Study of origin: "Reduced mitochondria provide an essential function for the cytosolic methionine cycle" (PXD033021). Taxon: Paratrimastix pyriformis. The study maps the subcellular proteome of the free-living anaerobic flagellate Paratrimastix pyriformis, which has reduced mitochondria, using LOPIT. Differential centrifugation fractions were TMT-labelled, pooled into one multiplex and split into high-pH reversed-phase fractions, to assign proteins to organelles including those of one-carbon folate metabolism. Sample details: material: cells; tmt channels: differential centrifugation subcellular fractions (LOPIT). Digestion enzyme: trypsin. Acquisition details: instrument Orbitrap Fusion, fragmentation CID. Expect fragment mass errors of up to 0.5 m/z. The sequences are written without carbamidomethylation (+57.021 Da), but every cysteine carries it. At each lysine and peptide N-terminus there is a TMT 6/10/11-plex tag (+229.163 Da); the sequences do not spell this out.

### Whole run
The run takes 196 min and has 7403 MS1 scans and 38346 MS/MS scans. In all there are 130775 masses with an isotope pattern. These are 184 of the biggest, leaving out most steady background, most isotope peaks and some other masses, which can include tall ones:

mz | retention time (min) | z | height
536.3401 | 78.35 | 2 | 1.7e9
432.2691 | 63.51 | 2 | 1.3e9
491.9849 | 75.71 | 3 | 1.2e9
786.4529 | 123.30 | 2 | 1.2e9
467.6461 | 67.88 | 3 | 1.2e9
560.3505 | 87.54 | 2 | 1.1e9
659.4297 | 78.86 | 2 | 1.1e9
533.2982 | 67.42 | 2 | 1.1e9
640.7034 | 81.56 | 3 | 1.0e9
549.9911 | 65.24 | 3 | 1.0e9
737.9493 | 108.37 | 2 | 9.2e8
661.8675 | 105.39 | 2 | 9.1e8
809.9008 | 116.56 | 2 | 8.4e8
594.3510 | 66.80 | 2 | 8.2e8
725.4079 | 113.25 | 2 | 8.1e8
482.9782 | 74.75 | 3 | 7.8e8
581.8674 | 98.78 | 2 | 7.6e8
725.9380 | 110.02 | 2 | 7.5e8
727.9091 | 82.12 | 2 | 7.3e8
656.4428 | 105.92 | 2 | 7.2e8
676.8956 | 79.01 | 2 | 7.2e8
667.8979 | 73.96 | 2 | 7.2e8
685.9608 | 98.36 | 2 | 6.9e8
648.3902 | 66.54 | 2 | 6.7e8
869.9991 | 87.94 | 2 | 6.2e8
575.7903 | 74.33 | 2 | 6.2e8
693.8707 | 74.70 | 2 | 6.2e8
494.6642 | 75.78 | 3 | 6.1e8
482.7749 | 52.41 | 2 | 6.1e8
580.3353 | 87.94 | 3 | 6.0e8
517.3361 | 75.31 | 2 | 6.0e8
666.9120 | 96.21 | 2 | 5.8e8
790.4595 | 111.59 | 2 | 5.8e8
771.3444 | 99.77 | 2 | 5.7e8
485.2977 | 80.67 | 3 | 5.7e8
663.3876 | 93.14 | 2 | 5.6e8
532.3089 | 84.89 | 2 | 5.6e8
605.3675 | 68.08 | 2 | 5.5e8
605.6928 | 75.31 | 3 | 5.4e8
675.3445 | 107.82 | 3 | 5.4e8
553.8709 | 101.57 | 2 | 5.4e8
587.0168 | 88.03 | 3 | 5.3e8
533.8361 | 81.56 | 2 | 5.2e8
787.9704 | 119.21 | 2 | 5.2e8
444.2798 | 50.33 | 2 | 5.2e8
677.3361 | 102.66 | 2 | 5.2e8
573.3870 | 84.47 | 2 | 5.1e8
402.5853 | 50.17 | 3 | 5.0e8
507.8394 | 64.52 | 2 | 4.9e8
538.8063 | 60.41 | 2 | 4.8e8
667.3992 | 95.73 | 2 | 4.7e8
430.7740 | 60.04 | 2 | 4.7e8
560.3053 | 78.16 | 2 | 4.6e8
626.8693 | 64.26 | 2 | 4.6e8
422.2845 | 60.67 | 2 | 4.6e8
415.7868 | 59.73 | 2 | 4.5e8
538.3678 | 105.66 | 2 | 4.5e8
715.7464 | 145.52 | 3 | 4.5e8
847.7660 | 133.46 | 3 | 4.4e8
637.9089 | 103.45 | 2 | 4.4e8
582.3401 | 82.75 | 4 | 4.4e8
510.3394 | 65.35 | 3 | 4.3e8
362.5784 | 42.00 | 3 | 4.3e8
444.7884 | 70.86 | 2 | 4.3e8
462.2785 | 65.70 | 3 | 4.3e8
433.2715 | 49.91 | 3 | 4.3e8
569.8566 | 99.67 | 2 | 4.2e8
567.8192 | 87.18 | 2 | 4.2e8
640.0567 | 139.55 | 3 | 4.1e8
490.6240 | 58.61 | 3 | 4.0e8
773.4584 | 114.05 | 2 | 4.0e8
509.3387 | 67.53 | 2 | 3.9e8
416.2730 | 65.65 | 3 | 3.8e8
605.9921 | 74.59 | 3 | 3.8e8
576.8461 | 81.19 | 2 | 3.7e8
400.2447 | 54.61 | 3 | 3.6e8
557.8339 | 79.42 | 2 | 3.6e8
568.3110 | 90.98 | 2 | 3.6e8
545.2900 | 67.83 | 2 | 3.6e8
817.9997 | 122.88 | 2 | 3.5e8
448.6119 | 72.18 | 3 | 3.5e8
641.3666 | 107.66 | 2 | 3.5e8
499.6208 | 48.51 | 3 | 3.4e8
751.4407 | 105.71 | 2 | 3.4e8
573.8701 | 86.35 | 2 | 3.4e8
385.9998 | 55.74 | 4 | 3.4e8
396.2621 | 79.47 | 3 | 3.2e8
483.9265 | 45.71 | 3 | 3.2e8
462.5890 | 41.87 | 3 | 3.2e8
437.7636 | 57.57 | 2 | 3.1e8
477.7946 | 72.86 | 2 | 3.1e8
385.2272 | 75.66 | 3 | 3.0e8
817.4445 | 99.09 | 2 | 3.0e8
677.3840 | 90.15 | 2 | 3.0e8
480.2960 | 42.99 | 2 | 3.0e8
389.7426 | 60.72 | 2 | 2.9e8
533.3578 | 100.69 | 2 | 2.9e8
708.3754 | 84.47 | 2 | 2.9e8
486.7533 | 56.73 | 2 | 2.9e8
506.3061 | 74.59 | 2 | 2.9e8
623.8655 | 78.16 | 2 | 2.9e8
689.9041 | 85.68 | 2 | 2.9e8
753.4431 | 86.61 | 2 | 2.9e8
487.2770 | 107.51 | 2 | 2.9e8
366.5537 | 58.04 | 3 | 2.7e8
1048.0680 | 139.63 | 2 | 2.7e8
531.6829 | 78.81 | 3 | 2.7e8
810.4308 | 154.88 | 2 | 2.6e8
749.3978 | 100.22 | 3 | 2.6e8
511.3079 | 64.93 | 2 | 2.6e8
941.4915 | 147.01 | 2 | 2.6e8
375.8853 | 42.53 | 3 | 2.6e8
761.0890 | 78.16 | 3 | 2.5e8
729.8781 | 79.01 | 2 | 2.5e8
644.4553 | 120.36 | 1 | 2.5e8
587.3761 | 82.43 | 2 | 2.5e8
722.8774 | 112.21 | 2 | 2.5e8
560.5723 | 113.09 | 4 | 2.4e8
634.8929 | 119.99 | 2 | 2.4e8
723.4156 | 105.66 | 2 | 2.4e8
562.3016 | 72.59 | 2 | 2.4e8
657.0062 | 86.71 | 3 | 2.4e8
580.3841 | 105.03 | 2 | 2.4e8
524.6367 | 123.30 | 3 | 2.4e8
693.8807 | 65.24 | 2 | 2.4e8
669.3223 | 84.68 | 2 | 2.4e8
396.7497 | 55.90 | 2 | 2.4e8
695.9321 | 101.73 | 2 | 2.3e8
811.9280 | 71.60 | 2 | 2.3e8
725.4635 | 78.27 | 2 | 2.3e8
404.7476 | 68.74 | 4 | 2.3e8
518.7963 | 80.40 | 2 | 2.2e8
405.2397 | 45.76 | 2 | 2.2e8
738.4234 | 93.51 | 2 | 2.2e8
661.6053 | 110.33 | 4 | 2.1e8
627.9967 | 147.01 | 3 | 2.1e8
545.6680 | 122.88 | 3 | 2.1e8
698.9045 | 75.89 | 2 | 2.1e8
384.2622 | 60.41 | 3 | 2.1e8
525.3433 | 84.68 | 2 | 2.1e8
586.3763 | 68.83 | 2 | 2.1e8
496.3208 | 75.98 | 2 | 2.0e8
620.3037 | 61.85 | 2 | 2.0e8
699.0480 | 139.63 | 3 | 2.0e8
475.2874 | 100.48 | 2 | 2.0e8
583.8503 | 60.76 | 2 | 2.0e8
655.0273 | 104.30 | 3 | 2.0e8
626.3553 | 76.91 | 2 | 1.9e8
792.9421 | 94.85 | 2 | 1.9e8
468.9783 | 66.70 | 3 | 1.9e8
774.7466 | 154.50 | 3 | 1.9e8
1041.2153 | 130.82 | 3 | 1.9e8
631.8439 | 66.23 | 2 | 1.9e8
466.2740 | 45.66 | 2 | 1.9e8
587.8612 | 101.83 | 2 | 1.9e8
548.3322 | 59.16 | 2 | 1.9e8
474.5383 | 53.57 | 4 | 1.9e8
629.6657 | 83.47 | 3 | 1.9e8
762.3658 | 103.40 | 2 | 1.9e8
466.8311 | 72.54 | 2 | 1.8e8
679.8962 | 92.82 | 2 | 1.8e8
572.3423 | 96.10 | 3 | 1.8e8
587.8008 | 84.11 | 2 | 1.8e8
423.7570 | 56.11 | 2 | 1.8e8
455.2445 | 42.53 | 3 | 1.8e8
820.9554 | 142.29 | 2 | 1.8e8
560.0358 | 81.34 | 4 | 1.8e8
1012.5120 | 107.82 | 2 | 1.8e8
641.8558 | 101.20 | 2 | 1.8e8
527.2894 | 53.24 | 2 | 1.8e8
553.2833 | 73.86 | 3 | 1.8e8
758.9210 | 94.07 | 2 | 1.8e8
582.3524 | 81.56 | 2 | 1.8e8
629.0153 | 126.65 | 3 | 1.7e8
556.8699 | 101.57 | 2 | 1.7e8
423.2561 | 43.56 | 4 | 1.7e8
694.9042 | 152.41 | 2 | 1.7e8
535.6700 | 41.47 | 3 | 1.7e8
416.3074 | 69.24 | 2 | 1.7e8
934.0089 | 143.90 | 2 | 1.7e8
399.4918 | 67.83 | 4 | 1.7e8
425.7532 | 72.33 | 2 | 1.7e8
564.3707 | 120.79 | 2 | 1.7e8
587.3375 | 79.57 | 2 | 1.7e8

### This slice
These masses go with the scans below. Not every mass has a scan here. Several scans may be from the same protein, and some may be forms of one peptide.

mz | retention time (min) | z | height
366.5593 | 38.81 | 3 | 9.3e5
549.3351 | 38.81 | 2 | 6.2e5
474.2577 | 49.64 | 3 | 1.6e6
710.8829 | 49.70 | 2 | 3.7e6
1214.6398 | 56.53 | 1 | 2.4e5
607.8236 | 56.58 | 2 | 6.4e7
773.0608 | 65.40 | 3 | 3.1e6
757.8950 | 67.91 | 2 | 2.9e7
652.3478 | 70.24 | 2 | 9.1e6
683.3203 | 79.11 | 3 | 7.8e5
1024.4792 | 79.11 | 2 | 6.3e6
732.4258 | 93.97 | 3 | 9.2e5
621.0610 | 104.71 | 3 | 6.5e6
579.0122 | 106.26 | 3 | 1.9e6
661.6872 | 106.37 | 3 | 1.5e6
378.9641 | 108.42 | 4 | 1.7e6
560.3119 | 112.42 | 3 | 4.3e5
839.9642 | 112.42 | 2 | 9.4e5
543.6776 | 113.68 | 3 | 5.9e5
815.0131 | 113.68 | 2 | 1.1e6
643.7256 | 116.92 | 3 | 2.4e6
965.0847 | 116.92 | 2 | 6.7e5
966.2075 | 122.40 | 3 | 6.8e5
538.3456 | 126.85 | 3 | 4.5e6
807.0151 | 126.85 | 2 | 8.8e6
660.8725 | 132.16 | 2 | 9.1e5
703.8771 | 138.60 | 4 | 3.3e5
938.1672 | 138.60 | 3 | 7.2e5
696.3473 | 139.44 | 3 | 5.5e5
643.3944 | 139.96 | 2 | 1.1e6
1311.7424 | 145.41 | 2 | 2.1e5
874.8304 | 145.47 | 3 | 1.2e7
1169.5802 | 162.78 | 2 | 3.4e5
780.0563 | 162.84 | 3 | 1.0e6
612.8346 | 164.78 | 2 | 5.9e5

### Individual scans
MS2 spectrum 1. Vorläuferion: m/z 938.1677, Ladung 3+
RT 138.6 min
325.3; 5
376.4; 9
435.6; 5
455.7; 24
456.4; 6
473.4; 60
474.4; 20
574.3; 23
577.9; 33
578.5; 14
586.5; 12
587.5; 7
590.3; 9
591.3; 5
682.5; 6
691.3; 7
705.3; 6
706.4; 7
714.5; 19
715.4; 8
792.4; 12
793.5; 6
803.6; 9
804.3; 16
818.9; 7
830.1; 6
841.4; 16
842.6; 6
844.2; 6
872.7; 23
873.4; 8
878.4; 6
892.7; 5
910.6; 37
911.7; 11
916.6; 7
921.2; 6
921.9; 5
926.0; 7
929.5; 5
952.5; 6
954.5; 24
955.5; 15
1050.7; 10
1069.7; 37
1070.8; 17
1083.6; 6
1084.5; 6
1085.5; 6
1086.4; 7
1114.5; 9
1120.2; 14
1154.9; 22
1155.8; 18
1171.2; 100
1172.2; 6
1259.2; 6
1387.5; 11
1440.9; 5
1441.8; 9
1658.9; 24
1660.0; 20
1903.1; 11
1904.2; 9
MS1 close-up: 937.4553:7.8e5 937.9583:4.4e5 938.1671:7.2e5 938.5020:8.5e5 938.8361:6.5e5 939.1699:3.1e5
Fragment ions: {"y1 +K": 376.4, "y2 +P": 473.4, "y3 +I": 586.5, "y4 +Q": 714.5, "y6 +PV": 910.6, "y6++": 455.7, "y8 +PF": 1154.9, "y8++": 577.9, "y13++": 872.7, "y18++": 1120.2, "b3 +ESQ": 574.3, "b6 +PGI": 841.4, "b7 +L": 954.5, "b8 +D": 1069.7, "b13": 1658.9, "b13++": 830.1, "b14++ +P": 878.4, "b15 +F": 1903.1, "y6-H2O": 892.7, "y14-H2O++": 921.2, "y2 iso1": 474.4, "y4 iso1": 715.4, "b6 iso1": 842.6, "y6 iso1": 911.7, "b7 iso1": 955.5, "b8 iso1": 1070.8, "y8 iso1": 1155.8, "b13 iso1": 1660.0, "b15 iso1": 1904.2}
Best match: ESQPGILDPSM[Oxidation]EEPFPVQIPK, 0.99

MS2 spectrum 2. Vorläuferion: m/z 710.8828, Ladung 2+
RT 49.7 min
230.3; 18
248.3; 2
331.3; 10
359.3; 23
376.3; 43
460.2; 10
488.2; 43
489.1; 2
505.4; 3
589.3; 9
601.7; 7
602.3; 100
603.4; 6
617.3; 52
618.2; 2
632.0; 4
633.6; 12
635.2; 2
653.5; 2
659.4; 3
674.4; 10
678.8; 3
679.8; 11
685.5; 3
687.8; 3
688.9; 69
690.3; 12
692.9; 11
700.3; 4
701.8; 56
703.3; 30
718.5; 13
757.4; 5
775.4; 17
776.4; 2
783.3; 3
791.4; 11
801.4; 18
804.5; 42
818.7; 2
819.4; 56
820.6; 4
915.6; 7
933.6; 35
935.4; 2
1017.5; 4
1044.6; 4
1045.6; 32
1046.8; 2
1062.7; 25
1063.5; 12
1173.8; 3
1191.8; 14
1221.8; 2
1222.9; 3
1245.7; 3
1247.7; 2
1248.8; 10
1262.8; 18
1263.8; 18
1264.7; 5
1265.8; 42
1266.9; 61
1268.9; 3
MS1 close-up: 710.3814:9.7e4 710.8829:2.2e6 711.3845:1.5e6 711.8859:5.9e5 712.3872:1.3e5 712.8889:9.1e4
Fragment ions: {"y1 +K": 376.3, "y2 +E": 505.4, "y3 +P": 602.3, "y4 +T": 703.3, "y5 +T": 804.5, "y6 +E": 933.6, "y7 +E": 1062.7, "b1 +E": 359.3, "b2 +E": 488.2, "b3 +E": 617.3, "b4 +T": 718.5, "b5 +T": 819.4, "b7 +PE": 1045.6, "y4-H2O": 685.5, "y6-H2O": 915.6, "y7-H2O": 1044.6, "b4-H2O": 700.3, "b5-H2O": 801.4, "a1": 331.3, "a2": 460.2, "a3": 589.3, "a5": 791.4, "a7": 1017.5, "p-H2O++": 701.8, "b2 iso1": 489.1, "y3 iso1": 603.4, "b3 iso1": 618.2, "y7 iso1": 1063.5}
Best match: EEETTPEK, 0.99

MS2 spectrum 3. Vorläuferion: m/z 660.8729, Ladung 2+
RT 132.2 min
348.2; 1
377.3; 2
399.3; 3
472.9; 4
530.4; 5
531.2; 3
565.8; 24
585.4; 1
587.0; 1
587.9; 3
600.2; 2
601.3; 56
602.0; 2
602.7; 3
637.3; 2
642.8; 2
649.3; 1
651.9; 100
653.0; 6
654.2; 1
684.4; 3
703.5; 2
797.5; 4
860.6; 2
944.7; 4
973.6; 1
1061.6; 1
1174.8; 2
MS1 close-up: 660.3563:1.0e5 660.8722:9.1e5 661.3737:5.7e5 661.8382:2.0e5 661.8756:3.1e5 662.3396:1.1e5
Fragment ions: {"y4": 377.3, "b5": 684.4, "b6 +L": 797.5, "b7 +F": 944.7, "b9++ +DA": 565.8, "p-H2O++": 651.9}
Best match: AVNAVLFDAAT, 0.85; alternatively other, 0.15

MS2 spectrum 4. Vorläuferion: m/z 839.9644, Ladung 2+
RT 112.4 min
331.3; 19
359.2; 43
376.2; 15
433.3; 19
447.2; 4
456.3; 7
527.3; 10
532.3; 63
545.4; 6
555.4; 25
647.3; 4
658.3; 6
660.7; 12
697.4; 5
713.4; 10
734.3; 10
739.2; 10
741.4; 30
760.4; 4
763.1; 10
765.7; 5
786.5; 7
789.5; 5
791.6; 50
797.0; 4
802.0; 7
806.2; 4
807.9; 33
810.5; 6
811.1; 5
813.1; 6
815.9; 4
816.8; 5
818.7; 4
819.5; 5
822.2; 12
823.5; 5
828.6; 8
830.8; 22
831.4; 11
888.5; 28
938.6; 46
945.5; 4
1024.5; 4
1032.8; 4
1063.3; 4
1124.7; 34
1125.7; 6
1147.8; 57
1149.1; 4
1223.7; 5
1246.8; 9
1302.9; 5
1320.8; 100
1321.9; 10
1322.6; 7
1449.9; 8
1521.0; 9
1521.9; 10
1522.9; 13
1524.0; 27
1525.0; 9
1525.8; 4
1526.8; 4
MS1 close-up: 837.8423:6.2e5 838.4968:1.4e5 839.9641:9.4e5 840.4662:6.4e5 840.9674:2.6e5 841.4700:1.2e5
Fragment ions: {"y1 +K": 376.2, "y2 +G": 433.3, "y3 +V": 532.3, "y4 +D": 647.3, "y5 +S": 734.3, "y6 +G": 791.6, "y7 +F": 938.6, "y8 +W": 1124.7, "y9 +V": 1223.7, "y10 +P": 1320.8, "b1 +E": 359.2, "b2 +P": 456.3, "b3 +V": 555.4, "b4 +W": 741.4, "b5 +F": 888.5, "b6 +G": 945.5, "b7 +S": 1032.8, "b8 +D": 1147.8, "b9 +V": 1246.8, "y10-H2O": 1302.9, "a1": 331.3, "a3": 527.3, "a4": 713.4, "p-H2O++": 830.8, "y8 iso1": 1125.7, "y10 iso1": 1321.9}
Best match: EPVWFGSDVGK, 0.99

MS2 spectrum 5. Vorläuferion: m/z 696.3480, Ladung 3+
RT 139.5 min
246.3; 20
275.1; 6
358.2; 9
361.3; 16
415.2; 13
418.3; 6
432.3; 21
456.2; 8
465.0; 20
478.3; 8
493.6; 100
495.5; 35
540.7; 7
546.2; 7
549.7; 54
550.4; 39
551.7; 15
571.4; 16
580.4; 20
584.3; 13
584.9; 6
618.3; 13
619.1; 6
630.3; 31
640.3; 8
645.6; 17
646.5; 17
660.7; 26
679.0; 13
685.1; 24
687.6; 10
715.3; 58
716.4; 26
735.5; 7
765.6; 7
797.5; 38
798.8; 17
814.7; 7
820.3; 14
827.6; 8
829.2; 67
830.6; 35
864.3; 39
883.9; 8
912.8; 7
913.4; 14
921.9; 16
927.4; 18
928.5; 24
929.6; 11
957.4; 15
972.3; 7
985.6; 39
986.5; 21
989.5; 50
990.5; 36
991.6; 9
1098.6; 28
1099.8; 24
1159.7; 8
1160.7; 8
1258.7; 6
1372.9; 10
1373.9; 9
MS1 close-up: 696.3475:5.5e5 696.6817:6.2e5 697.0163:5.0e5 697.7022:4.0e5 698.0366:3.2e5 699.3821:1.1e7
Fragment ions: {"y2 +AR": 246.3, "y3 +D": 361.3, "y4 +A": 432.3, "y5 +W": 618.3, "y6 +P": 715.3, "y6++": 358.2, "y7 +N": 829.2, "y8 +C": 989.5, "y8++": 495.5, "y9++ +L": 551.7, "y10 +G": 1159.7, "y10++": 580.4, "b2 +II": 456.2, "b3 +D": 571.4, "b5 +PE": 797.5, "b6 +M": 928.5, "b6++": 465.0, "b7 +G": 985.6, "b7++": 493.6, "b8 +L": 1098.6, "b8++": 549.7, "b9 +C": 1258.7, "b9++": 630.3, "b10 +N": 1372.9, "b11++ +P": 735.5, "b13++ +WA": 864.3, "b14++ +D": 921.9, "b8-H2O++": 540.7, "y4-NH3 or y7++": 415.2, "b15++ or a7": 957.4, "y5 iso1": 619.1, "y6 iso1": 716.4, "b6 iso1": 929.6, "b7 iso1": 986.5, "y8 iso1": 990.5, "b8 iso1": 1099.8, "b10 iso1": 1373.9}
Best match: IIDPEMGLCNPWADAR, 0.99

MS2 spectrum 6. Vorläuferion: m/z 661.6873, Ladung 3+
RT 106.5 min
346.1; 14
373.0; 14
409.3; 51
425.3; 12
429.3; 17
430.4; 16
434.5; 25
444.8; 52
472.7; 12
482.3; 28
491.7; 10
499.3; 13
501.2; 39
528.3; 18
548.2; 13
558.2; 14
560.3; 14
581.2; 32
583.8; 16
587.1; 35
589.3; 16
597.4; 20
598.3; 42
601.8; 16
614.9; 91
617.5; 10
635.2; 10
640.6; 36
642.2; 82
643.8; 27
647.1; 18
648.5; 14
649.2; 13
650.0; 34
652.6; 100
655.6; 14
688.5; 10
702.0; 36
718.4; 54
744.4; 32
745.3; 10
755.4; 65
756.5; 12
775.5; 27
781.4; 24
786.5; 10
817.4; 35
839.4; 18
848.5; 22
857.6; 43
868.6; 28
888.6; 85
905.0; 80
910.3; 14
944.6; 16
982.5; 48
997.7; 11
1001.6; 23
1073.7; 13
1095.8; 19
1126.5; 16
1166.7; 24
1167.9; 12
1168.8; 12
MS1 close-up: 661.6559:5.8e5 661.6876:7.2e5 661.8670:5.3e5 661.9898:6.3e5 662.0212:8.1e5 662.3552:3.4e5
Fragment ions: {"y3 +HIR": 425.3, "y4 +G": 482.3, "y5 +C": 642.2, "y6 +I": 755.4, "y7 +L": 868.6, "y8 +N": 982.5, "y8++": 491.7, "y9++ +I": 548.2, "y10 +A": 1166.7, "y10++": 583.8, "b4": 587.1, "b5 +M": 718.4, "b6 +V": 817.4, "b7 +A": 888.6, "b8 +I": 1001.6, "b8++": 501.2, "b9++ +N": 558.2, "b10++ +L": 614.9, "b14++": 848.5, "b15++ +I": 905.0, "y6 iso1": 756.5, "y10 iso1": 1167.9}
Best match: GGENMVAINLICGHIR, 0.99

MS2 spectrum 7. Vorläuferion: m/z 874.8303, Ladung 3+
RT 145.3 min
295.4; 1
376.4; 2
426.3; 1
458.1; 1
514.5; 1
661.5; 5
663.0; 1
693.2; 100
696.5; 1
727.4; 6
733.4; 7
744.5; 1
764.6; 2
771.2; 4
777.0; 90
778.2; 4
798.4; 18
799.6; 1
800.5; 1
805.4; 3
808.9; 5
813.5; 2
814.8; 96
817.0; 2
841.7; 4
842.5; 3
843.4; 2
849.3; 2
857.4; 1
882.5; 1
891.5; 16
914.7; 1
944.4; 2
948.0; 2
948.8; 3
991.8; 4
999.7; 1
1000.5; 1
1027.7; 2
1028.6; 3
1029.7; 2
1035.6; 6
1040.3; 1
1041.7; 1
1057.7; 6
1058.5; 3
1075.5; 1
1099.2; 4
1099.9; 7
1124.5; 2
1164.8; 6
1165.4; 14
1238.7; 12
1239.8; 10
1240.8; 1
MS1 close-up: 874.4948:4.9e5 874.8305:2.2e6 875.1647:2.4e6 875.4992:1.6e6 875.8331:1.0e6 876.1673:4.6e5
Fragment ions: {"y9": 1028.6, "y11 +PI": 1238.7, "b9++": 693.2, "b12++ +PIS": 841.7, "b13++ +V": 891.5, "b15++ +NS": 991.8, "b16++ +S": 1035.6, "b17++ +Q": 1099.2, "b18++ +M": 1164.8, "b11++ or y12++": 798.4, "y9 iso1": 1029.7, "y11 iso1": 1239.8}
Best match: MLAAQGLIKPISVNSSQMIY, 0.99

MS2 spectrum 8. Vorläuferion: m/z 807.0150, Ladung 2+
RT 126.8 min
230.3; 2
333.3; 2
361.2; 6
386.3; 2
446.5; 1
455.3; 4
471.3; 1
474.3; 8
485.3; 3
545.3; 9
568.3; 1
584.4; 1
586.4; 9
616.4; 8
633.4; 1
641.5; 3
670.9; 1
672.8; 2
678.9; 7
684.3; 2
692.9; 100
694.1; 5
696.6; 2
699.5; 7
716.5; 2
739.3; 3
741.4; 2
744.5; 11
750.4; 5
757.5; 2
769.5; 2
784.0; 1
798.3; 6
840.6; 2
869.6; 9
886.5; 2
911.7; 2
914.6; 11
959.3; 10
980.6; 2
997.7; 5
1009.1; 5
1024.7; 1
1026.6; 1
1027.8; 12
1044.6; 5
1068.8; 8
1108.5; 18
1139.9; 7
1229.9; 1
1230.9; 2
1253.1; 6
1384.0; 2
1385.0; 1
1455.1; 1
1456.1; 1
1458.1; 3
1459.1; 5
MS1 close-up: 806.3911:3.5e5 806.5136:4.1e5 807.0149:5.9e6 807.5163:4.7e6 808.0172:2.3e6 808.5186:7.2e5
Fragment ions: {"y3 +KPI": 586.4, "y4 +I": 699.5, "y6 +GL": 869.6, "y7 +Q": 997.7, "y8 +A": 1068.8, "y9 +A": 1139.9, "b1 +M": 361.2, "b2 +L": 474.3, "b3 +A": 545.3, "b4 +A": 616.4, "b5 +Q": 744.5, "b7 +GL": 914.6, "b8 +I": 1027.8, "b9++ +K": 692.9, "a1": 333.3}
Best match: MLAAQGLIKPI, 0.99

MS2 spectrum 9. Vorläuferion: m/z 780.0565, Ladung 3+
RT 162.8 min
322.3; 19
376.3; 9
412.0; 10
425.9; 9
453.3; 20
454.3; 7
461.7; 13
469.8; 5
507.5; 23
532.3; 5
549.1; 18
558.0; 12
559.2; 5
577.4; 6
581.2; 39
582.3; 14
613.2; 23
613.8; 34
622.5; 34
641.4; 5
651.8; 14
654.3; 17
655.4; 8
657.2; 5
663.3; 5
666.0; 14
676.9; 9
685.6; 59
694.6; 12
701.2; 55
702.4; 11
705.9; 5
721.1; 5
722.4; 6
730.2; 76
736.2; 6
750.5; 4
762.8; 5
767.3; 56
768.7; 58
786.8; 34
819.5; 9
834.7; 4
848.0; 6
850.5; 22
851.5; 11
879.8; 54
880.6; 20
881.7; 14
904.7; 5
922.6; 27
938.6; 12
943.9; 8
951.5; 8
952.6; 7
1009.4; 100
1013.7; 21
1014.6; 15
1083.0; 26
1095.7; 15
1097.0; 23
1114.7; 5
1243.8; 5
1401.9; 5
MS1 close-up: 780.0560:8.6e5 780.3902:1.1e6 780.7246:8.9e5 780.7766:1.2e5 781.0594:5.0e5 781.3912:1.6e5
Fragment ions: {"y2 +FR": 322.3, "y3 +M": 453.3, "y4 +Q": 581.2, "y5 +W": 767.3, "y7 +AL": 951.5, "y9 +SG": 1095.7, "y10++ +E": 613.2, "y11++ +T": 663.3, "b3 +YFN": 654.3, "b4++ +P": 376.3, "b5 +V": 850.5, "b5++": 425.9, "b6 +Y": 1013.7, "b6++": 507.5, "b7 +T": 1114.7, "b7++": 558.0, "b8 +E": 1243.8, "b8++": 622.5, "b9++ +S": 666.0, "b10++ +G": 694.6, "b11++ +A": 730.2, "b12++ +L": 786.8, "b13++ +W": 879.8, "b14++ +Q": 943.9, "b15++ +M": 1009.4, "y5-NH3": 750.5, "b10-H2O++": 685.6, "b11-H2O++": 721.1, "y3 iso1": 454.3, "y4 iso1": 582.3, "b3 iso1": 655.4, "b5 iso1": 851.5, "b6 iso1": 1014.6}
Best match: YFNPVYTESGALWQMFR, 0.99

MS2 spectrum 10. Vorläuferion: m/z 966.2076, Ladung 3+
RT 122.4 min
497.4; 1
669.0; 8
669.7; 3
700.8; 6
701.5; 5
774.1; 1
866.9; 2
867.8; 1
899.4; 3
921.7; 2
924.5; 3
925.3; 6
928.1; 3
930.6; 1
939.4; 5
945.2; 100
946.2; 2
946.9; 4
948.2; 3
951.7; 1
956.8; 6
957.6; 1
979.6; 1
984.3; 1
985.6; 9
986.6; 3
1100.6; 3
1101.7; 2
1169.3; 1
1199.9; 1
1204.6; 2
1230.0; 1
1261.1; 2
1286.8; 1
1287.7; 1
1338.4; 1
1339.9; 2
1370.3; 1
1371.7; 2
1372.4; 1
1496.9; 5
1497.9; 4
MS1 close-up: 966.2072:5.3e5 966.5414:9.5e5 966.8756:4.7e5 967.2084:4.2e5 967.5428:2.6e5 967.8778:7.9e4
Fragment ions: {"y9": 1100.6, "y13": 1496.9, "y21++": 1261.1, "y9 iso1": 1101.7}
Best match: M[Oxidation]LAAQGLIKPISVNSSQ[Deamidated]MIYTR, 0.45; alternatively M[Oxidation]LAAQGLIKPISVN[Deamidated]SSQMIYTR, 0.35; alternatively other, 0.20
The site of the modification is ambiguous.

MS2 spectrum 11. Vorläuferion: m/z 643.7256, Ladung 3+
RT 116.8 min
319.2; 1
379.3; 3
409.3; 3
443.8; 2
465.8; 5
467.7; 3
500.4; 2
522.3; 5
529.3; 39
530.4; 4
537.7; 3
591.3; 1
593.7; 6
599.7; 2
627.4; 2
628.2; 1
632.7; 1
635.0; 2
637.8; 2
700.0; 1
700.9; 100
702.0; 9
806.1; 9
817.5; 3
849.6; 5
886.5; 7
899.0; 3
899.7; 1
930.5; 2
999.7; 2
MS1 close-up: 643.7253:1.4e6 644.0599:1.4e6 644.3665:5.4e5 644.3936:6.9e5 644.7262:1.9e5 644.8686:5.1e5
Fragment ions: {"y5": 529.3, "y6 +K": 886.5, "y6++": 443.8, "y7 +I": 999.7, "y7++": 500.4, "b6": 817.5, "b6++": 409.3, "b7 +L": 930.5, "b7++": 465.8, "b8++ +I": 522.3, "b9++ +K": 700.9, "b11++ +PI": 806.1, "b12++ +S": 849.6, "b13++ +V": 899.0, "p-H2O+++": 637.8, "y5 iso1": 530.4}
Best match: M[Oxidation]LAAQGLIKPISVN, 0.99

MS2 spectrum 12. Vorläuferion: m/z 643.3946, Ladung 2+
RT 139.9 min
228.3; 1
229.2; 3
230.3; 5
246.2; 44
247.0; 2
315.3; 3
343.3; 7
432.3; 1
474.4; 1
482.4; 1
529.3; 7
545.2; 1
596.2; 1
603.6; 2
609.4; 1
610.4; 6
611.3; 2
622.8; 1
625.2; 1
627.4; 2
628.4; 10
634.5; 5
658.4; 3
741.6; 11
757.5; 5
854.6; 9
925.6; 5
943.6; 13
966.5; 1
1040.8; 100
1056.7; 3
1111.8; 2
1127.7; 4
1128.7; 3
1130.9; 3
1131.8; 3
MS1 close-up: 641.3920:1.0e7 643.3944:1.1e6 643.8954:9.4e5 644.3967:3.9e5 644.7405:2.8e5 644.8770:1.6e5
Fragment ions: {"y2 +AR": 246.2, "y6": 658.4, "y7 +V": 757.5, "y8 +W": 943.6, "b1 +L": 343.3, "b2 +W": 529.3, "b3 +V": 628.4, "b4 +I": 741.6, "b5 +L": 854.6, "b6 +A": 925.6, "b7 +D": 1040.8, "b8 +A": 1111.8, "y2-NH3": 229.2, "b3-H2O": 610.4, "a1": 315.3, "p-H2O++": 634.5, "b3-H2O iso1": 611.3}
Best match: LWVILADAR, 0.99

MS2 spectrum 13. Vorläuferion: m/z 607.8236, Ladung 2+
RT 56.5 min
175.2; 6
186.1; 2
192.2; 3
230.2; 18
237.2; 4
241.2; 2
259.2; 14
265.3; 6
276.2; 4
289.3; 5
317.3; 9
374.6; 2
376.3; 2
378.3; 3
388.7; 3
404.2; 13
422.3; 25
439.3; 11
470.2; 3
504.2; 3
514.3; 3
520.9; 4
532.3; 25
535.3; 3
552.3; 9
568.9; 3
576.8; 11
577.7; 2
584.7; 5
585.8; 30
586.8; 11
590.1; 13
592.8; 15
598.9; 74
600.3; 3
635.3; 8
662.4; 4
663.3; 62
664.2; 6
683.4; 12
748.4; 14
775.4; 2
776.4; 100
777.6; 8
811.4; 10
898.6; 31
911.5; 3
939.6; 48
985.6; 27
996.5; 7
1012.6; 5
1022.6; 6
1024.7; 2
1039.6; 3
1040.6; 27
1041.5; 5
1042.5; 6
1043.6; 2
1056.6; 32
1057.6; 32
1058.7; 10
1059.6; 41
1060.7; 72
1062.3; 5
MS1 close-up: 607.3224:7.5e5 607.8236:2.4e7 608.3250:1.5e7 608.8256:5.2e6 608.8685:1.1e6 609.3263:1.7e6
Fragment ions: {"y1 +R": 175.2, "y2 +T": 276.2, "y3 +Y": 439.3, "y4 +I": 552.3, "y5 +M": 683.4, "y6 +Q": 811.4, "y7 +S": 898.6, "b1 +S": 317.3, "b2 +S": 404.2, "b3 +Q": 532.3, "b4 +M": 663.3, "b5 +I": 776.4, "b6 +Y": 939.6, "b7 +T": 1040.6, "y2-NH3": 259.2, "y3-NH3": 422.3, "y4-NH3": 535.3, "b3-H2O": 514.3, "b7-H2O": 1022.6, "a1": 289.3, "a2": 376.3, "a3": 504.2, "a4": 635.3, "a5": 748.4, "a6": 911.5, "a7": 1012.6, "p-H2O++": 598.9, "b4 iso1": 664.2, "b7 iso1": 1041.5}
Best match: SSQMIYTR, 0.99

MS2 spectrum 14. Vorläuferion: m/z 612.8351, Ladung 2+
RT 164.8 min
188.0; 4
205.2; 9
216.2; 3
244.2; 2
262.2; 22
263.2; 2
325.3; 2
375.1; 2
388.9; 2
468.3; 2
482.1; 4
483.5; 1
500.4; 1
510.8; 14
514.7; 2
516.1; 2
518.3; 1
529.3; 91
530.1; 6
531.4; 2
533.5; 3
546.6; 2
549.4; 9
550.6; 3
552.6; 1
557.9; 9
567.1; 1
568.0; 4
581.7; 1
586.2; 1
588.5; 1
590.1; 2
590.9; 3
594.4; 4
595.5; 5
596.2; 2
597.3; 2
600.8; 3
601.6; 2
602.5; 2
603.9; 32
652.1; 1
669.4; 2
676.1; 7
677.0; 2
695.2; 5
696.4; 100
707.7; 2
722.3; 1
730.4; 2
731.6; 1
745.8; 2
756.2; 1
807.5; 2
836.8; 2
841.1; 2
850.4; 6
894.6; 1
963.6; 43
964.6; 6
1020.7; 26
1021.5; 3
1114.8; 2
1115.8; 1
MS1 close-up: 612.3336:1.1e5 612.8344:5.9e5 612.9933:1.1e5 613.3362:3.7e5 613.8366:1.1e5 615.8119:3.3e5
Fragment ions: {"y1 +W": 205.2, "y2 +G": 262.2, "y3 +L": 375.1, "y5 +PG": 529.3, "b3 +VGY": 549.4, "b4 +F": 696.4, "b6 +PG": 850.4, "b7 +L": 963.6, "b8 +G": 1020.7, "p-H2O++": 603.9, "y5 iso1": 530.1, "b3 iso1": 550.6, "b7 iso1": 964.6, "b8 iso1": 1021.5}
Best match: VGYFPGLGW, 0.99

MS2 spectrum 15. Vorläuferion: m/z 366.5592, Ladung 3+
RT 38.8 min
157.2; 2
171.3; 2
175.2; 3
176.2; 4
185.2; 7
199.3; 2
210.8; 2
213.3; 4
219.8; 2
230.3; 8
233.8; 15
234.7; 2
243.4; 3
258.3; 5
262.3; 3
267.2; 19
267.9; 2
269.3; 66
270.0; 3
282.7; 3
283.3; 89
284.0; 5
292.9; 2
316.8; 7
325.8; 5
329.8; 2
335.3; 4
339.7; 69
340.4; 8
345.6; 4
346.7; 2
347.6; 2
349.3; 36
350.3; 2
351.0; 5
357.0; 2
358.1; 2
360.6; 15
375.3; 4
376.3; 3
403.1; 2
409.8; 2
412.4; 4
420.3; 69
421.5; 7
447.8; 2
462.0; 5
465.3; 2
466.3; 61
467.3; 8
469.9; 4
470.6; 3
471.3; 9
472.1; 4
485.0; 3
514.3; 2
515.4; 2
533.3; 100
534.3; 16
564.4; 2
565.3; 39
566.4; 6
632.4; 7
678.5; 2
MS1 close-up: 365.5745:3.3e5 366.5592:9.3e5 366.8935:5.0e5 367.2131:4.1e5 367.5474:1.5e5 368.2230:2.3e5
Fragment ions: {"y1 +R": 175.2, "y2 +S": 262.3, "y3 +S": 349.3, "y4 +A": 420.3, "y4++": 210.8, "y5 +L": 533.3, "y5++": 267.2, "y6 +V": 632.4, "y6++": 316.8, "b2 +HV": 466.3, "b2++": 233.8, "b3 +V": 565.3, "b3++": 283.3, "b4 +L": 678.5, "b4++": 339.7, "b5++ +A": 375.3, "p-H2O+++": 360.6, "y3 iso1": 350.3, "y4 iso1": 421.5, "b2 iso1": 467.3, "y5 iso1": 534.3, "b3 iso1": 566.4}
Best match: HVVLASSR, 0.99

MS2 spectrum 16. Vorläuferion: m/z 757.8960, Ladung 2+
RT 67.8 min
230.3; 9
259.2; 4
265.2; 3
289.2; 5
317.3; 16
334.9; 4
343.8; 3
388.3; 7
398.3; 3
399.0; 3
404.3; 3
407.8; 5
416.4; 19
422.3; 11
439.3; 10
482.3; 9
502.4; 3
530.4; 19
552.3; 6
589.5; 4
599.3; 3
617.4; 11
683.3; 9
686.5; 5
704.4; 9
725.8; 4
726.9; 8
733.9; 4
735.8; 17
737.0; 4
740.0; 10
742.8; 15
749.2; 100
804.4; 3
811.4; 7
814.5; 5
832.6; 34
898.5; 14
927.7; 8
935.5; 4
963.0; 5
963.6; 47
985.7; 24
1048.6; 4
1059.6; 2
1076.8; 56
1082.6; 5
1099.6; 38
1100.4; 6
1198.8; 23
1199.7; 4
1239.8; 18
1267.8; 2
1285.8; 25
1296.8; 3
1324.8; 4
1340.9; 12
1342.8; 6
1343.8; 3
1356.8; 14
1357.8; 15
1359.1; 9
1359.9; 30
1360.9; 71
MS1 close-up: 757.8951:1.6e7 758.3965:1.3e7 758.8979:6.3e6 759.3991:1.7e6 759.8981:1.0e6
Against scan 13, the neutral mass is about 300.14 Da heavier. Shared peaks include scan 13's b1, y3, y4, y5, y6 and y7. Moved by the same mass: that scan's b2 to 704.4 (b5 here), b3 to 832.6 (b6 here), b4 to 963.6 (b7 here), b5 to 1076.8 (b8 here), b6 to 1239.8 (b9 here).
Fragment ions: {"y3 +YTR": 439.3, "y4 +I": 552.3, "y5 +M": 683.3, "y6 +Q": 811.4, "y7 +S": 898.5, "y8 +S": 985.7, "y9 +N": 1099.6, "y10 +V": 1198.8, "b1 +S": 317.3, "b2 +V": 416.4, "b3 +N": 530.4, "b4 +S": 617.4, "b5 +S": 704.4, "b6 +Q": 832.6, "b7 +M": 963.6, "b8 +I": 1076.8, "b9 +Y": 1239.8, "b10 +T": 1340.9, "y2-NH3": 259.2, "y3-NH3": 422.3, "y9-NH3": 1082.6, "b2-H2O": 398.3, "b4-H2O": 599.3, "b5-H2O": 686.5, "b6-H2O": 814.5, "b8-NH3": 1059.6, "a1": 289.2, "a2": 388.3, "a3": 502.4, "a4": 589.5, "a7": 935.5, "a8": 1048.6, "p-H2O++": 749.2, "y9 iso1": 1100.4, "y10 iso1": 1199.7}
Best match: SVNSSQMIYTR, 0.99

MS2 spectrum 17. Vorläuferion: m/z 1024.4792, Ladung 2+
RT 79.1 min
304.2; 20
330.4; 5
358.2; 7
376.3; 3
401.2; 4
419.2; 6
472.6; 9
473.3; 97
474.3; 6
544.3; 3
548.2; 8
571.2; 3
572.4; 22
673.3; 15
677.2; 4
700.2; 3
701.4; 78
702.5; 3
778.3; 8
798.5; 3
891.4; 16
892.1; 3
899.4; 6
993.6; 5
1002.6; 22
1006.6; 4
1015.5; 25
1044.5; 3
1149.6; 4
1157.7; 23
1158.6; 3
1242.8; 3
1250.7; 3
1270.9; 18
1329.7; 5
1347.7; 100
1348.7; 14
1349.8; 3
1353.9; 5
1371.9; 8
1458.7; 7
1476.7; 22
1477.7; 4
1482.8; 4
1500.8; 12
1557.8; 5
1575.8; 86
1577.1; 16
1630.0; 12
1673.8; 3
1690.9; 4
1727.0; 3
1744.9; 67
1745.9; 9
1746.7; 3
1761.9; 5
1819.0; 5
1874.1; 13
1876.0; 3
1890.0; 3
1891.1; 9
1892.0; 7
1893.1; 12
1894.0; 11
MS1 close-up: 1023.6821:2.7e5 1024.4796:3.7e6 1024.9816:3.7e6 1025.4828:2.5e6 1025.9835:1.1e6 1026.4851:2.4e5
Fragment ions: {"y2 +ER": 304.2, "y3 +D": 419.2, "y4 +E": 548.2, "y5 +E": 677.2, "y6 +T": 778.3, "y7 +I": 891.4, "y9 +EE": 1149.6, "y10 +T": 1250.7, "y11 +P": 1347.7, "y12 +E": 1476.7, "y13 +V": 1575.8, "y14 +D": 1690.9, "y15 +A": 1761.9, "b2 +GA": 358.2, "b3 +D": 473.3, "b4 +V": 572.4, "b5 +E": 701.4, "b6 +P": 798.5, "b9 +TEE": 1157.7, "b10 +I": 1270.9, "b11 +T": 1371.9, "b12 +E": 1500.8, "b13 +E": 1630.0, "b14 +D": 1744.9, "b15 +E": 1874.1, "y3-H2O": 401.2, "y8-H2O": 1002.6, "y11-H2O": 1329.7, "y12-H2O": 1458.7, "y13-H2O": 1557.8, "y14-NH3": 1673.8, "b11-H2O": 1353.9, "b12-H2O": 1482.8, "b14-H2O": 1727.0, "a2": 330.4, "a4": 544.3, "a10": 1242.8, "p-H2O++": 1015.5, "b3 iso1": 474.3, "b5 iso1": 702.5, "b9 iso1": 1158.6, "y11 iso1": 1348.7, "y12 iso1": 1477.7, "b14 iso1": 1745.9}
Best match: GADVEPTEEITEEDER, 0.99

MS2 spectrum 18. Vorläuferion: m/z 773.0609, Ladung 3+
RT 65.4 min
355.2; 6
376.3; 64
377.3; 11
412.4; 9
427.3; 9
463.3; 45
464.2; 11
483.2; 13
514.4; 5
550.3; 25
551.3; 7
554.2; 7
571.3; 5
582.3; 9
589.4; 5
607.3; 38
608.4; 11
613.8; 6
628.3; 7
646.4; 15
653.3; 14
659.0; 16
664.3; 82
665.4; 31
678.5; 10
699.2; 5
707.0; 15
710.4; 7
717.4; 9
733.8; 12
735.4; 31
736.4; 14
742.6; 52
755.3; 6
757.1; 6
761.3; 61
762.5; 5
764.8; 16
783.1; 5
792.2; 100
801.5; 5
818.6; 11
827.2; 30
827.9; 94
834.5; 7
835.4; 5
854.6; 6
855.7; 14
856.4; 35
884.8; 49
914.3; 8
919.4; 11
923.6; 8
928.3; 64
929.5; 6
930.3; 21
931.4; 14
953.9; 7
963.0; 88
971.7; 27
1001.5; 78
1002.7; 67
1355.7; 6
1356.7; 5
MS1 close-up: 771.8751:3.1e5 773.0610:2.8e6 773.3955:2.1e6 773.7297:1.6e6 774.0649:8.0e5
Fragment ions: {"y1 +K": 376.3, "y2 +S": 463.3, "y3 +S": 550.3, "y4 +G": 607.3, "y5 +G": 664.3, "y6 +A": 735.4, "y7 +V": 834.5, "y11++": 582.3, "y13++ +PG": 659.0, "b5": 801.5, "b6 +E": 930.3, "b7 +A": 1001.5, "b10++ +PGA": 613.8, "b11 +E": 1355.7, "b11++": 678.5, "b12++ +G": 707.0, "b13++ +A": 742.6, "b14++ +V": 792.2, "b15++ +A": 827.2, "b16++ +G": 856.4, "b17++ +G": 884.8, "b18++ +S": 928.3, "y4-H2O": 589.4, "y5-H2O": 646.4, "y6-H2O": 717.4, "b14-H2O++": 783.1, "b15-H2O++": 818.6, "b13-H2O++ or b13-NH3++": 733.8, "b18-H2O++ or b18-NH3++": 919.4, "b19++ or y19-H2O++": 971.7, "y1 iso1": 377.3, "y2 iso1": 464.2, "y3 iso1": 551.3, "y4 iso1": 608.4, "y5 iso1": 665.4, "y6 iso1": 736.4, "y7 iso1": 835.4, "b6 iso1": 931.4, "b11 iso1": 1356.7}
Best match: QQDEAEAPGAEGAVAGGSSK, 0.99

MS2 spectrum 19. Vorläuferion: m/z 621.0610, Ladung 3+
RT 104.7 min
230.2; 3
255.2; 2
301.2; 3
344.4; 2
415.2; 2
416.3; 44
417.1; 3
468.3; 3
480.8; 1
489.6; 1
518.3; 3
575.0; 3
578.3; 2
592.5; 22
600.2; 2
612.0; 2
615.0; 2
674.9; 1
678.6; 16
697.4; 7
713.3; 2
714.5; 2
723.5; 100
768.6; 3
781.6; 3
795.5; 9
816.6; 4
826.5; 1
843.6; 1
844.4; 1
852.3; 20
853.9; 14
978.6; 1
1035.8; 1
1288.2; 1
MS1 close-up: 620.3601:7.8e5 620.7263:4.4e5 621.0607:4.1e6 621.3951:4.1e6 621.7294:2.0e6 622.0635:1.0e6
Fragment ions: {"y4": 468.3, "y6 +PL": 678.6, "y7 +K": 1035.8, "y7++": 518.3, "y8++ +L": 575.0, "y11++ +PSI": 723.5, "b1 +A": 301.2, "b2 +D": 416.3, "b6": 826.5, "b7++ +K": 592.5, "b9++ +PL": 697.4, "b11++ +PV": 795.5, "y2-NH3": 255.2, "y11-H2O++": 714.5, "b2 iso1": 417.1}
Best match: ADPSILKPLPVPR, 0.99

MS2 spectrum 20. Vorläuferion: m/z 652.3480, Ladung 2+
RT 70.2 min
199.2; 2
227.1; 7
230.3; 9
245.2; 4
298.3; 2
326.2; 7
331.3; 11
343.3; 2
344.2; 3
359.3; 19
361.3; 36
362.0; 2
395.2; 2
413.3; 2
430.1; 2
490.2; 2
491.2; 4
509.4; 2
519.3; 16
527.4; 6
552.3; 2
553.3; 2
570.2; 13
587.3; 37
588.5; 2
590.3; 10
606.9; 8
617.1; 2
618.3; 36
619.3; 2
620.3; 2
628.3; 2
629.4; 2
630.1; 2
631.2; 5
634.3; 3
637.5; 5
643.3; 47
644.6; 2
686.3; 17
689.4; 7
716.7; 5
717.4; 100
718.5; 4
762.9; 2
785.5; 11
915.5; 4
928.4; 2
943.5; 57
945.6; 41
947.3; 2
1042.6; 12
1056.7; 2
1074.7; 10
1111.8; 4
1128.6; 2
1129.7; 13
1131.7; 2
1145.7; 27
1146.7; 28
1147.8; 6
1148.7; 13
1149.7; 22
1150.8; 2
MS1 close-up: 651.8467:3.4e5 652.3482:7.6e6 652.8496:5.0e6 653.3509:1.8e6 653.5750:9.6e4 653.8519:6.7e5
Fragment ions: {"y3 +VSR": 361.3, "y4 +E": 490.2, "y5 +P": 587.3, "y6 +V": 686.3, "y7 +V": 785.5, "y8 +C": 945.6, "b1 +E": 359.3, "b2 +C": 519.3, "b3 +V": 618.3, "b4 +V": 717.4, "b6 +PE": 943.5, "b7 +V": 1042.6, "b8 +S": 1129.7, "y2-NH3": 245.2, "y3-H2O": 343.3, "y3-NH3": 344.2, "y5-NH3": 570.2, "b8-H2O": 1111.8, "a1": 331.3, "a2": 491.2, "a3": 590.3, "a4": 689.4, "a6": 915.5, "p-H2O++": 643.3, "y5 iso1": 588.5, "b3 iso1": 619.3, "b4 iso1": 718.5}
Best match: ECVVPEVSR, 0.99

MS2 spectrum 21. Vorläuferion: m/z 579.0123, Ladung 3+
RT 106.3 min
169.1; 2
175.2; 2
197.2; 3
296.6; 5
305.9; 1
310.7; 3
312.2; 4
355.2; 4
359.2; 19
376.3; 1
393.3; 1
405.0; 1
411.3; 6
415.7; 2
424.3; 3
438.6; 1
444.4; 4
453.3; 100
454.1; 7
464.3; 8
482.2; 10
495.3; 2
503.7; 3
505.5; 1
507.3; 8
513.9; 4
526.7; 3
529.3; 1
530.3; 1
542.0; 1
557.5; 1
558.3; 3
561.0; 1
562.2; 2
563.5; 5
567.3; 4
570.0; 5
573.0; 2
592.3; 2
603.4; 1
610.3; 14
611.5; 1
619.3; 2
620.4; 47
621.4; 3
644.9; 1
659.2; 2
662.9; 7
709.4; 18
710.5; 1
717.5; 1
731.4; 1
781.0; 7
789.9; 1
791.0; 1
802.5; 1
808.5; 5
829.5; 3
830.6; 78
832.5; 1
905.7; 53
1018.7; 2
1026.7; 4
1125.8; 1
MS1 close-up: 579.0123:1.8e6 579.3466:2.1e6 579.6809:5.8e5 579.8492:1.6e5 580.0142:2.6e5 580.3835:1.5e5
Fragment ions: {"y1 +R": 175.2, "y2 +H": 312.2, "y3 +V": 411.3, "y4 +A": 482.2, "y5 +Q": 610.3, "y6 +V": 709.4, "y6++": 355.2, "y7 +V": 808.5, "y8 +P": 905.7, "y8++": 453.3, "y9 +I": 1018.7, "y10++ +P": 558.3, "b2 +YN": 507.3, "b3 +L": 620.4, "b4++ +P": 359.2, "b5 +I": 830.6, "b7 +PV": 1026.7, "b7++": 513.9, "b8++ +V": 563.5, "b12++": 781.0, "b6++ or y4-H2O": 464.3, "y5 iso1": 611.5, "b3 iso1": 621.4, "y6 iso1": 710.5}
Best match: YNLPIPVVQAVHR, 0.99

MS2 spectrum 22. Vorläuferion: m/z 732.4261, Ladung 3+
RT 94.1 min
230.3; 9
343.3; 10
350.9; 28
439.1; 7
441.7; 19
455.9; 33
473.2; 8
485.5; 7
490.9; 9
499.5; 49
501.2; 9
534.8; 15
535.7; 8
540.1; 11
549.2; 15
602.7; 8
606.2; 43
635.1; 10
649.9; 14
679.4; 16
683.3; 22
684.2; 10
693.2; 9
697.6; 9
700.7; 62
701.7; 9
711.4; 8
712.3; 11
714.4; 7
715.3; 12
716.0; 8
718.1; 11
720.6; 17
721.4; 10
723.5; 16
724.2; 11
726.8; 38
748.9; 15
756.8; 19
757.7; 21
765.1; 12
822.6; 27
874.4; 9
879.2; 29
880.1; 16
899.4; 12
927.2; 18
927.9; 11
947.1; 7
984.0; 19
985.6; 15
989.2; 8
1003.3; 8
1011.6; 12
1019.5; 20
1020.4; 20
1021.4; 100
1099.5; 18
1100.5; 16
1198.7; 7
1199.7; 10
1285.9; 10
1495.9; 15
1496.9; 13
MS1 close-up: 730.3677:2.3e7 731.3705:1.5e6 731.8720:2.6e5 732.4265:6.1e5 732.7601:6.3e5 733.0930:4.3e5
Against scan 16, this peptide measures about 680.48 Da heavier. Shared peaks include that scan's y3, y5, y8, y9 and y10.
Fragment ions: {"y3 +YTR": 439.1, "y5 +MI": 683.3, "y8 +SSQ": 985.6, "y9 +N": 1099.5, "y10 +V": 1198.7, "y13 +PIS": 1495.9, "y14++ +K": 927.2, "b1 +I": 343.3, "b2 +K": 700.7, "b2++": 350.9, "b4++ +PI": 455.9, "b5++ +S": 499.5, "b6++ +V": 549.2, "b7++ +N": 606.2, "b8++ +S": 649.9, "b9++ +S": 693.2, "b11++ +QM": 822.6, "b12++ +I": 879.2, "b14++ +YT": 1011.6, "p-H2O+++": 726.8, "y5 iso1": 684.2, "b2 iso1": 701.7, "y9 iso1": 1100.5, "y13 iso1": 1496.9}
Best match: IKPISVNSSQMIYTR, 0.99

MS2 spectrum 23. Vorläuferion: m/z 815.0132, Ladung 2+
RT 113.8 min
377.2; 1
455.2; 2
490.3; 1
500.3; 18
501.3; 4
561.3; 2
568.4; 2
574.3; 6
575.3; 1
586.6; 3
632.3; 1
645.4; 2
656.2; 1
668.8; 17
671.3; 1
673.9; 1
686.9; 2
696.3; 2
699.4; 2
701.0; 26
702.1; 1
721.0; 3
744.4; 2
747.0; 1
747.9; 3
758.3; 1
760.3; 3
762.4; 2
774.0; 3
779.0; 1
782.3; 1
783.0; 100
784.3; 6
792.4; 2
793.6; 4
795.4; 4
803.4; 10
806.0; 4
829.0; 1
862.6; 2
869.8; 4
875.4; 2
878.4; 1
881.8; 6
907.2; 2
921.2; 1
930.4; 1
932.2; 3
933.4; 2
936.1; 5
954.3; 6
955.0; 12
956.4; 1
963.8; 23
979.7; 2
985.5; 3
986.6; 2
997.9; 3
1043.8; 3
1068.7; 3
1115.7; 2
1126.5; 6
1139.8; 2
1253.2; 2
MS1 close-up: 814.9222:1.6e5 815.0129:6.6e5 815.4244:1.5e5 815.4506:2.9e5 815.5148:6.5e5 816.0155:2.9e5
Against scan 8, the neutral mass is about 16.00 Da heavier. The peaks in common include that scan's y3, y6, y7 and y8. Moved by the same mass, divided by the ion's charge: scan 8's b3 to 561.3, b8 to 1043.8, b9++ to 701.0.
Fragment ions: {"y3 +KPI": 586.6, "y6 +GLI": 869.8, "y7 +Q": 997.9, "y8 +A": 1068.7, "b3 +M[Oxidation]LA": 561.3, "b8": 1043.8, "b9++ +K": 701.0}
Best match: M[Oxidation]LAAQGLIKPI, 0.90

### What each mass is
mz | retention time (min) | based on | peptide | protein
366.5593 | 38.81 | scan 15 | HVVLASSR | Lysophosphatidylcholine acyltransferase 2 (A0ABQ8UU98)
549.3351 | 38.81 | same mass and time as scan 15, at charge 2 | HVVLASSR | Lysophosphatidylcholine acyltransferase 2 (A0ABQ8UU98)
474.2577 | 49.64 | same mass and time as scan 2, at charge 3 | EEETTPEK | 40S ribosomal protein S25 (A0ABQ8UUD8)
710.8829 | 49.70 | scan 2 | EEETTPEK | 40S ribosomal protein S25 (A0ABQ8UUD8)
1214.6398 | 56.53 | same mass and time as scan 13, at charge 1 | SSQMIYTR | 40S ribosomal protein S25 (A0ABQ8UUD8)
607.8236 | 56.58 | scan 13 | SSQMIYTR | 40S ribosomal protein S25 (A0ABQ8UUD8)
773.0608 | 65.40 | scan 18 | QQDEAEAPGAEGAVAGGSSK | Cell adhesion protein byn-1 (A0ABQ8U7N8)
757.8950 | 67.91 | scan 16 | SVNSSQMIYTR | 40S ribosomal protein S25 (A0ABQ8UUD8)
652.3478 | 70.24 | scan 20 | ECVVPEVSR | alpha-1,3-mannosyl-glycoprotein 2-beta-N-acetylglucosaminyltransferase (A0ABQ8UE42)
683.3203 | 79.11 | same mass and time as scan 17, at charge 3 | GADVEPTEEITEEDER | Cell adhesion protein byn-1 (A0ABQ8U7N8)
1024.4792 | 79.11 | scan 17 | GADVEPTEEITEEDER | Cell adhesion protein byn-1 (A0ABQ8U7N8)
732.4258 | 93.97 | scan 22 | IKPISVNSSQMIYTR | 40S ribosomal protein S25 (A0ABQ8UUD8)
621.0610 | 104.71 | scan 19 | ADPSILKPLPVPR | alpha-1,3-mannosyl-glycoprotein 2-beta-N-acetylglucosaminyltransferase (A0ABQ8UE42)
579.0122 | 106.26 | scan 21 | YNLPIPVVQAVHR | Cell adhesion protein byn-1 (A0ABQ8U7N8)
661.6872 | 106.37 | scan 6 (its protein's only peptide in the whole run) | GGENMVAINLICGHIR | Uridine kinase (A0ABQ8UTL6) (rests on one peptide)
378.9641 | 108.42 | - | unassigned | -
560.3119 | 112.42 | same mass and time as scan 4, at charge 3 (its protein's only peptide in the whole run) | EPVWFGSDVGK | bleomycin hydrolase (A0ABQ8UWC1) (rests on one peptide)
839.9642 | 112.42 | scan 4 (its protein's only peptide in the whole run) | EPVWFGSDVGK | bleomycin hydrolase (A0ABQ8UWC1) (rests on one peptide)
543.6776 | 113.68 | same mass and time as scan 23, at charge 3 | M[Oxidation]LAAQGLIKPI | 40S ribosomal protein S25 (A0ABQ8UUD8)
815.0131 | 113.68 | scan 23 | M[Oxidation]LAAQGLIKPI | 40S ribosomal protein S25 (A0ABQ8UUD8)
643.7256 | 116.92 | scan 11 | M[Oxidation]LAAQGLIKPISVN | 40S ribosomal protein S25 (A0ABQ8UUD8)
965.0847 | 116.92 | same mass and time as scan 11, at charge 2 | M[Oxidation]LAAQGLIKPISVN | 40S ribosomal protein S25 (A0ABQ8UUD8)
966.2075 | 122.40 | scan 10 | M[Oxidation]LAAQGLIKPISVNSSQ[Deamidated]MIYTR (site uncertain) | 40S ribosomal protein S25 (A0ABQ8UUD8)
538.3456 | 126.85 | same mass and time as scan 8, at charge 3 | MLAAQGLIKPI | 40S ribosomal protein S25 (A0ABQ8UUD8)
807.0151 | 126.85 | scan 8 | MLAAQGLIKPI | 40S ribosomal protein S25 (A0ABQ8UUD8)
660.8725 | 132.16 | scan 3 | AVNAVLFDAAT | 40S ribosomal protein S25 (A0ABQ8UUD8)
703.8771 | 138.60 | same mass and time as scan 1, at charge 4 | ESQPGILDPSM[Oxidation]EEPFPVQIPK | alpha-1,3-mannosyl-glycoprotein 2-beta-N-acetylglucosaminyltransferase (A0ABQ8UE42)
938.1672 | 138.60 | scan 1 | ESQPGILDPSM[Oxidation]EEPFPVQIPK | alpha-1,3-mannosyl-glycoprotein 2-beta-N-acetylglucosaminyltransferase (A0ABQ8UE42)
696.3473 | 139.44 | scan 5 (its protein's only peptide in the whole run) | IIDPEMGLCNPWADAR | CCR4-NOT transcription complex subunit 11 (A0ABQ8UTM2) (rests on one peptide)
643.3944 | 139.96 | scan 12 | LWVILADAR | alpha-1,3-mannosyl-glycoprotein 2-beta-N-acetylglucosaminyltransferase (A0ABQ8UE42)
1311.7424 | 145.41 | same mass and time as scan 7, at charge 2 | MLAAQGLIKPISVNSSQMIY | 40S ribosomal protein S25 (A0ABQ8UUD8)
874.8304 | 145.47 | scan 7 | MLAAQGLIKPISVNSSQMIY | 40S ribosomal protein S25 (A0ABQ8UUD8)
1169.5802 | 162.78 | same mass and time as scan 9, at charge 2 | YFNPVYTESGALWQMFR | Lysophosphatidylcholine acyltransferase 2 (A0ABQ8UU98)
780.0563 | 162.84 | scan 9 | YFNPVYTESGALWQMFR | Lysophosphatidylcholine acyltransferase 2 (A0ABQ8UU98)
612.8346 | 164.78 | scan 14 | VGYFPGLGW | alpha-1,3-mannosyl-glycoprotein 2-beta-N-acetylglucosaminyltransferase (A0ABQ8UE42)

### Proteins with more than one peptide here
- Scans 1, 12, 14, 19 and 20: 5 peptides of alpha-1,3-mannosyl-glycoprotein 2-beta-N-acetylglucosaminyltransferase (PAPYR_8739, A0ABQ8UE42). These scans cover residues 46-58, 62-82, 277-285, 318-326 and 467-475 of its 588 residues.
- Scans 2, 3, 7, 8, 10, 11, 13, 16, 22 and 23: 9 peptides of 40S ribosomal protein S25 (PAPYR_1812, A0ABQ8UUD8). These scans cover residues 31-41, 77-98 and 103-110 of its 112 residues.
- Scans 9 and 15: 2 peptides of Lysophosphatidylcholine acyltransferase 2 (PAPYR_711, A0ABQ8UU98). These scans cover residues 86-93 and 244-260 of its 350 residues.
- Scans 17, 18 and 21: 3 peptides of Cell adhesion protein byn-1 (PAPYR_10882, A0ABQ8U7N8). These scans cover residues 140-155, 189-208 and 399-411 of its 546 residues.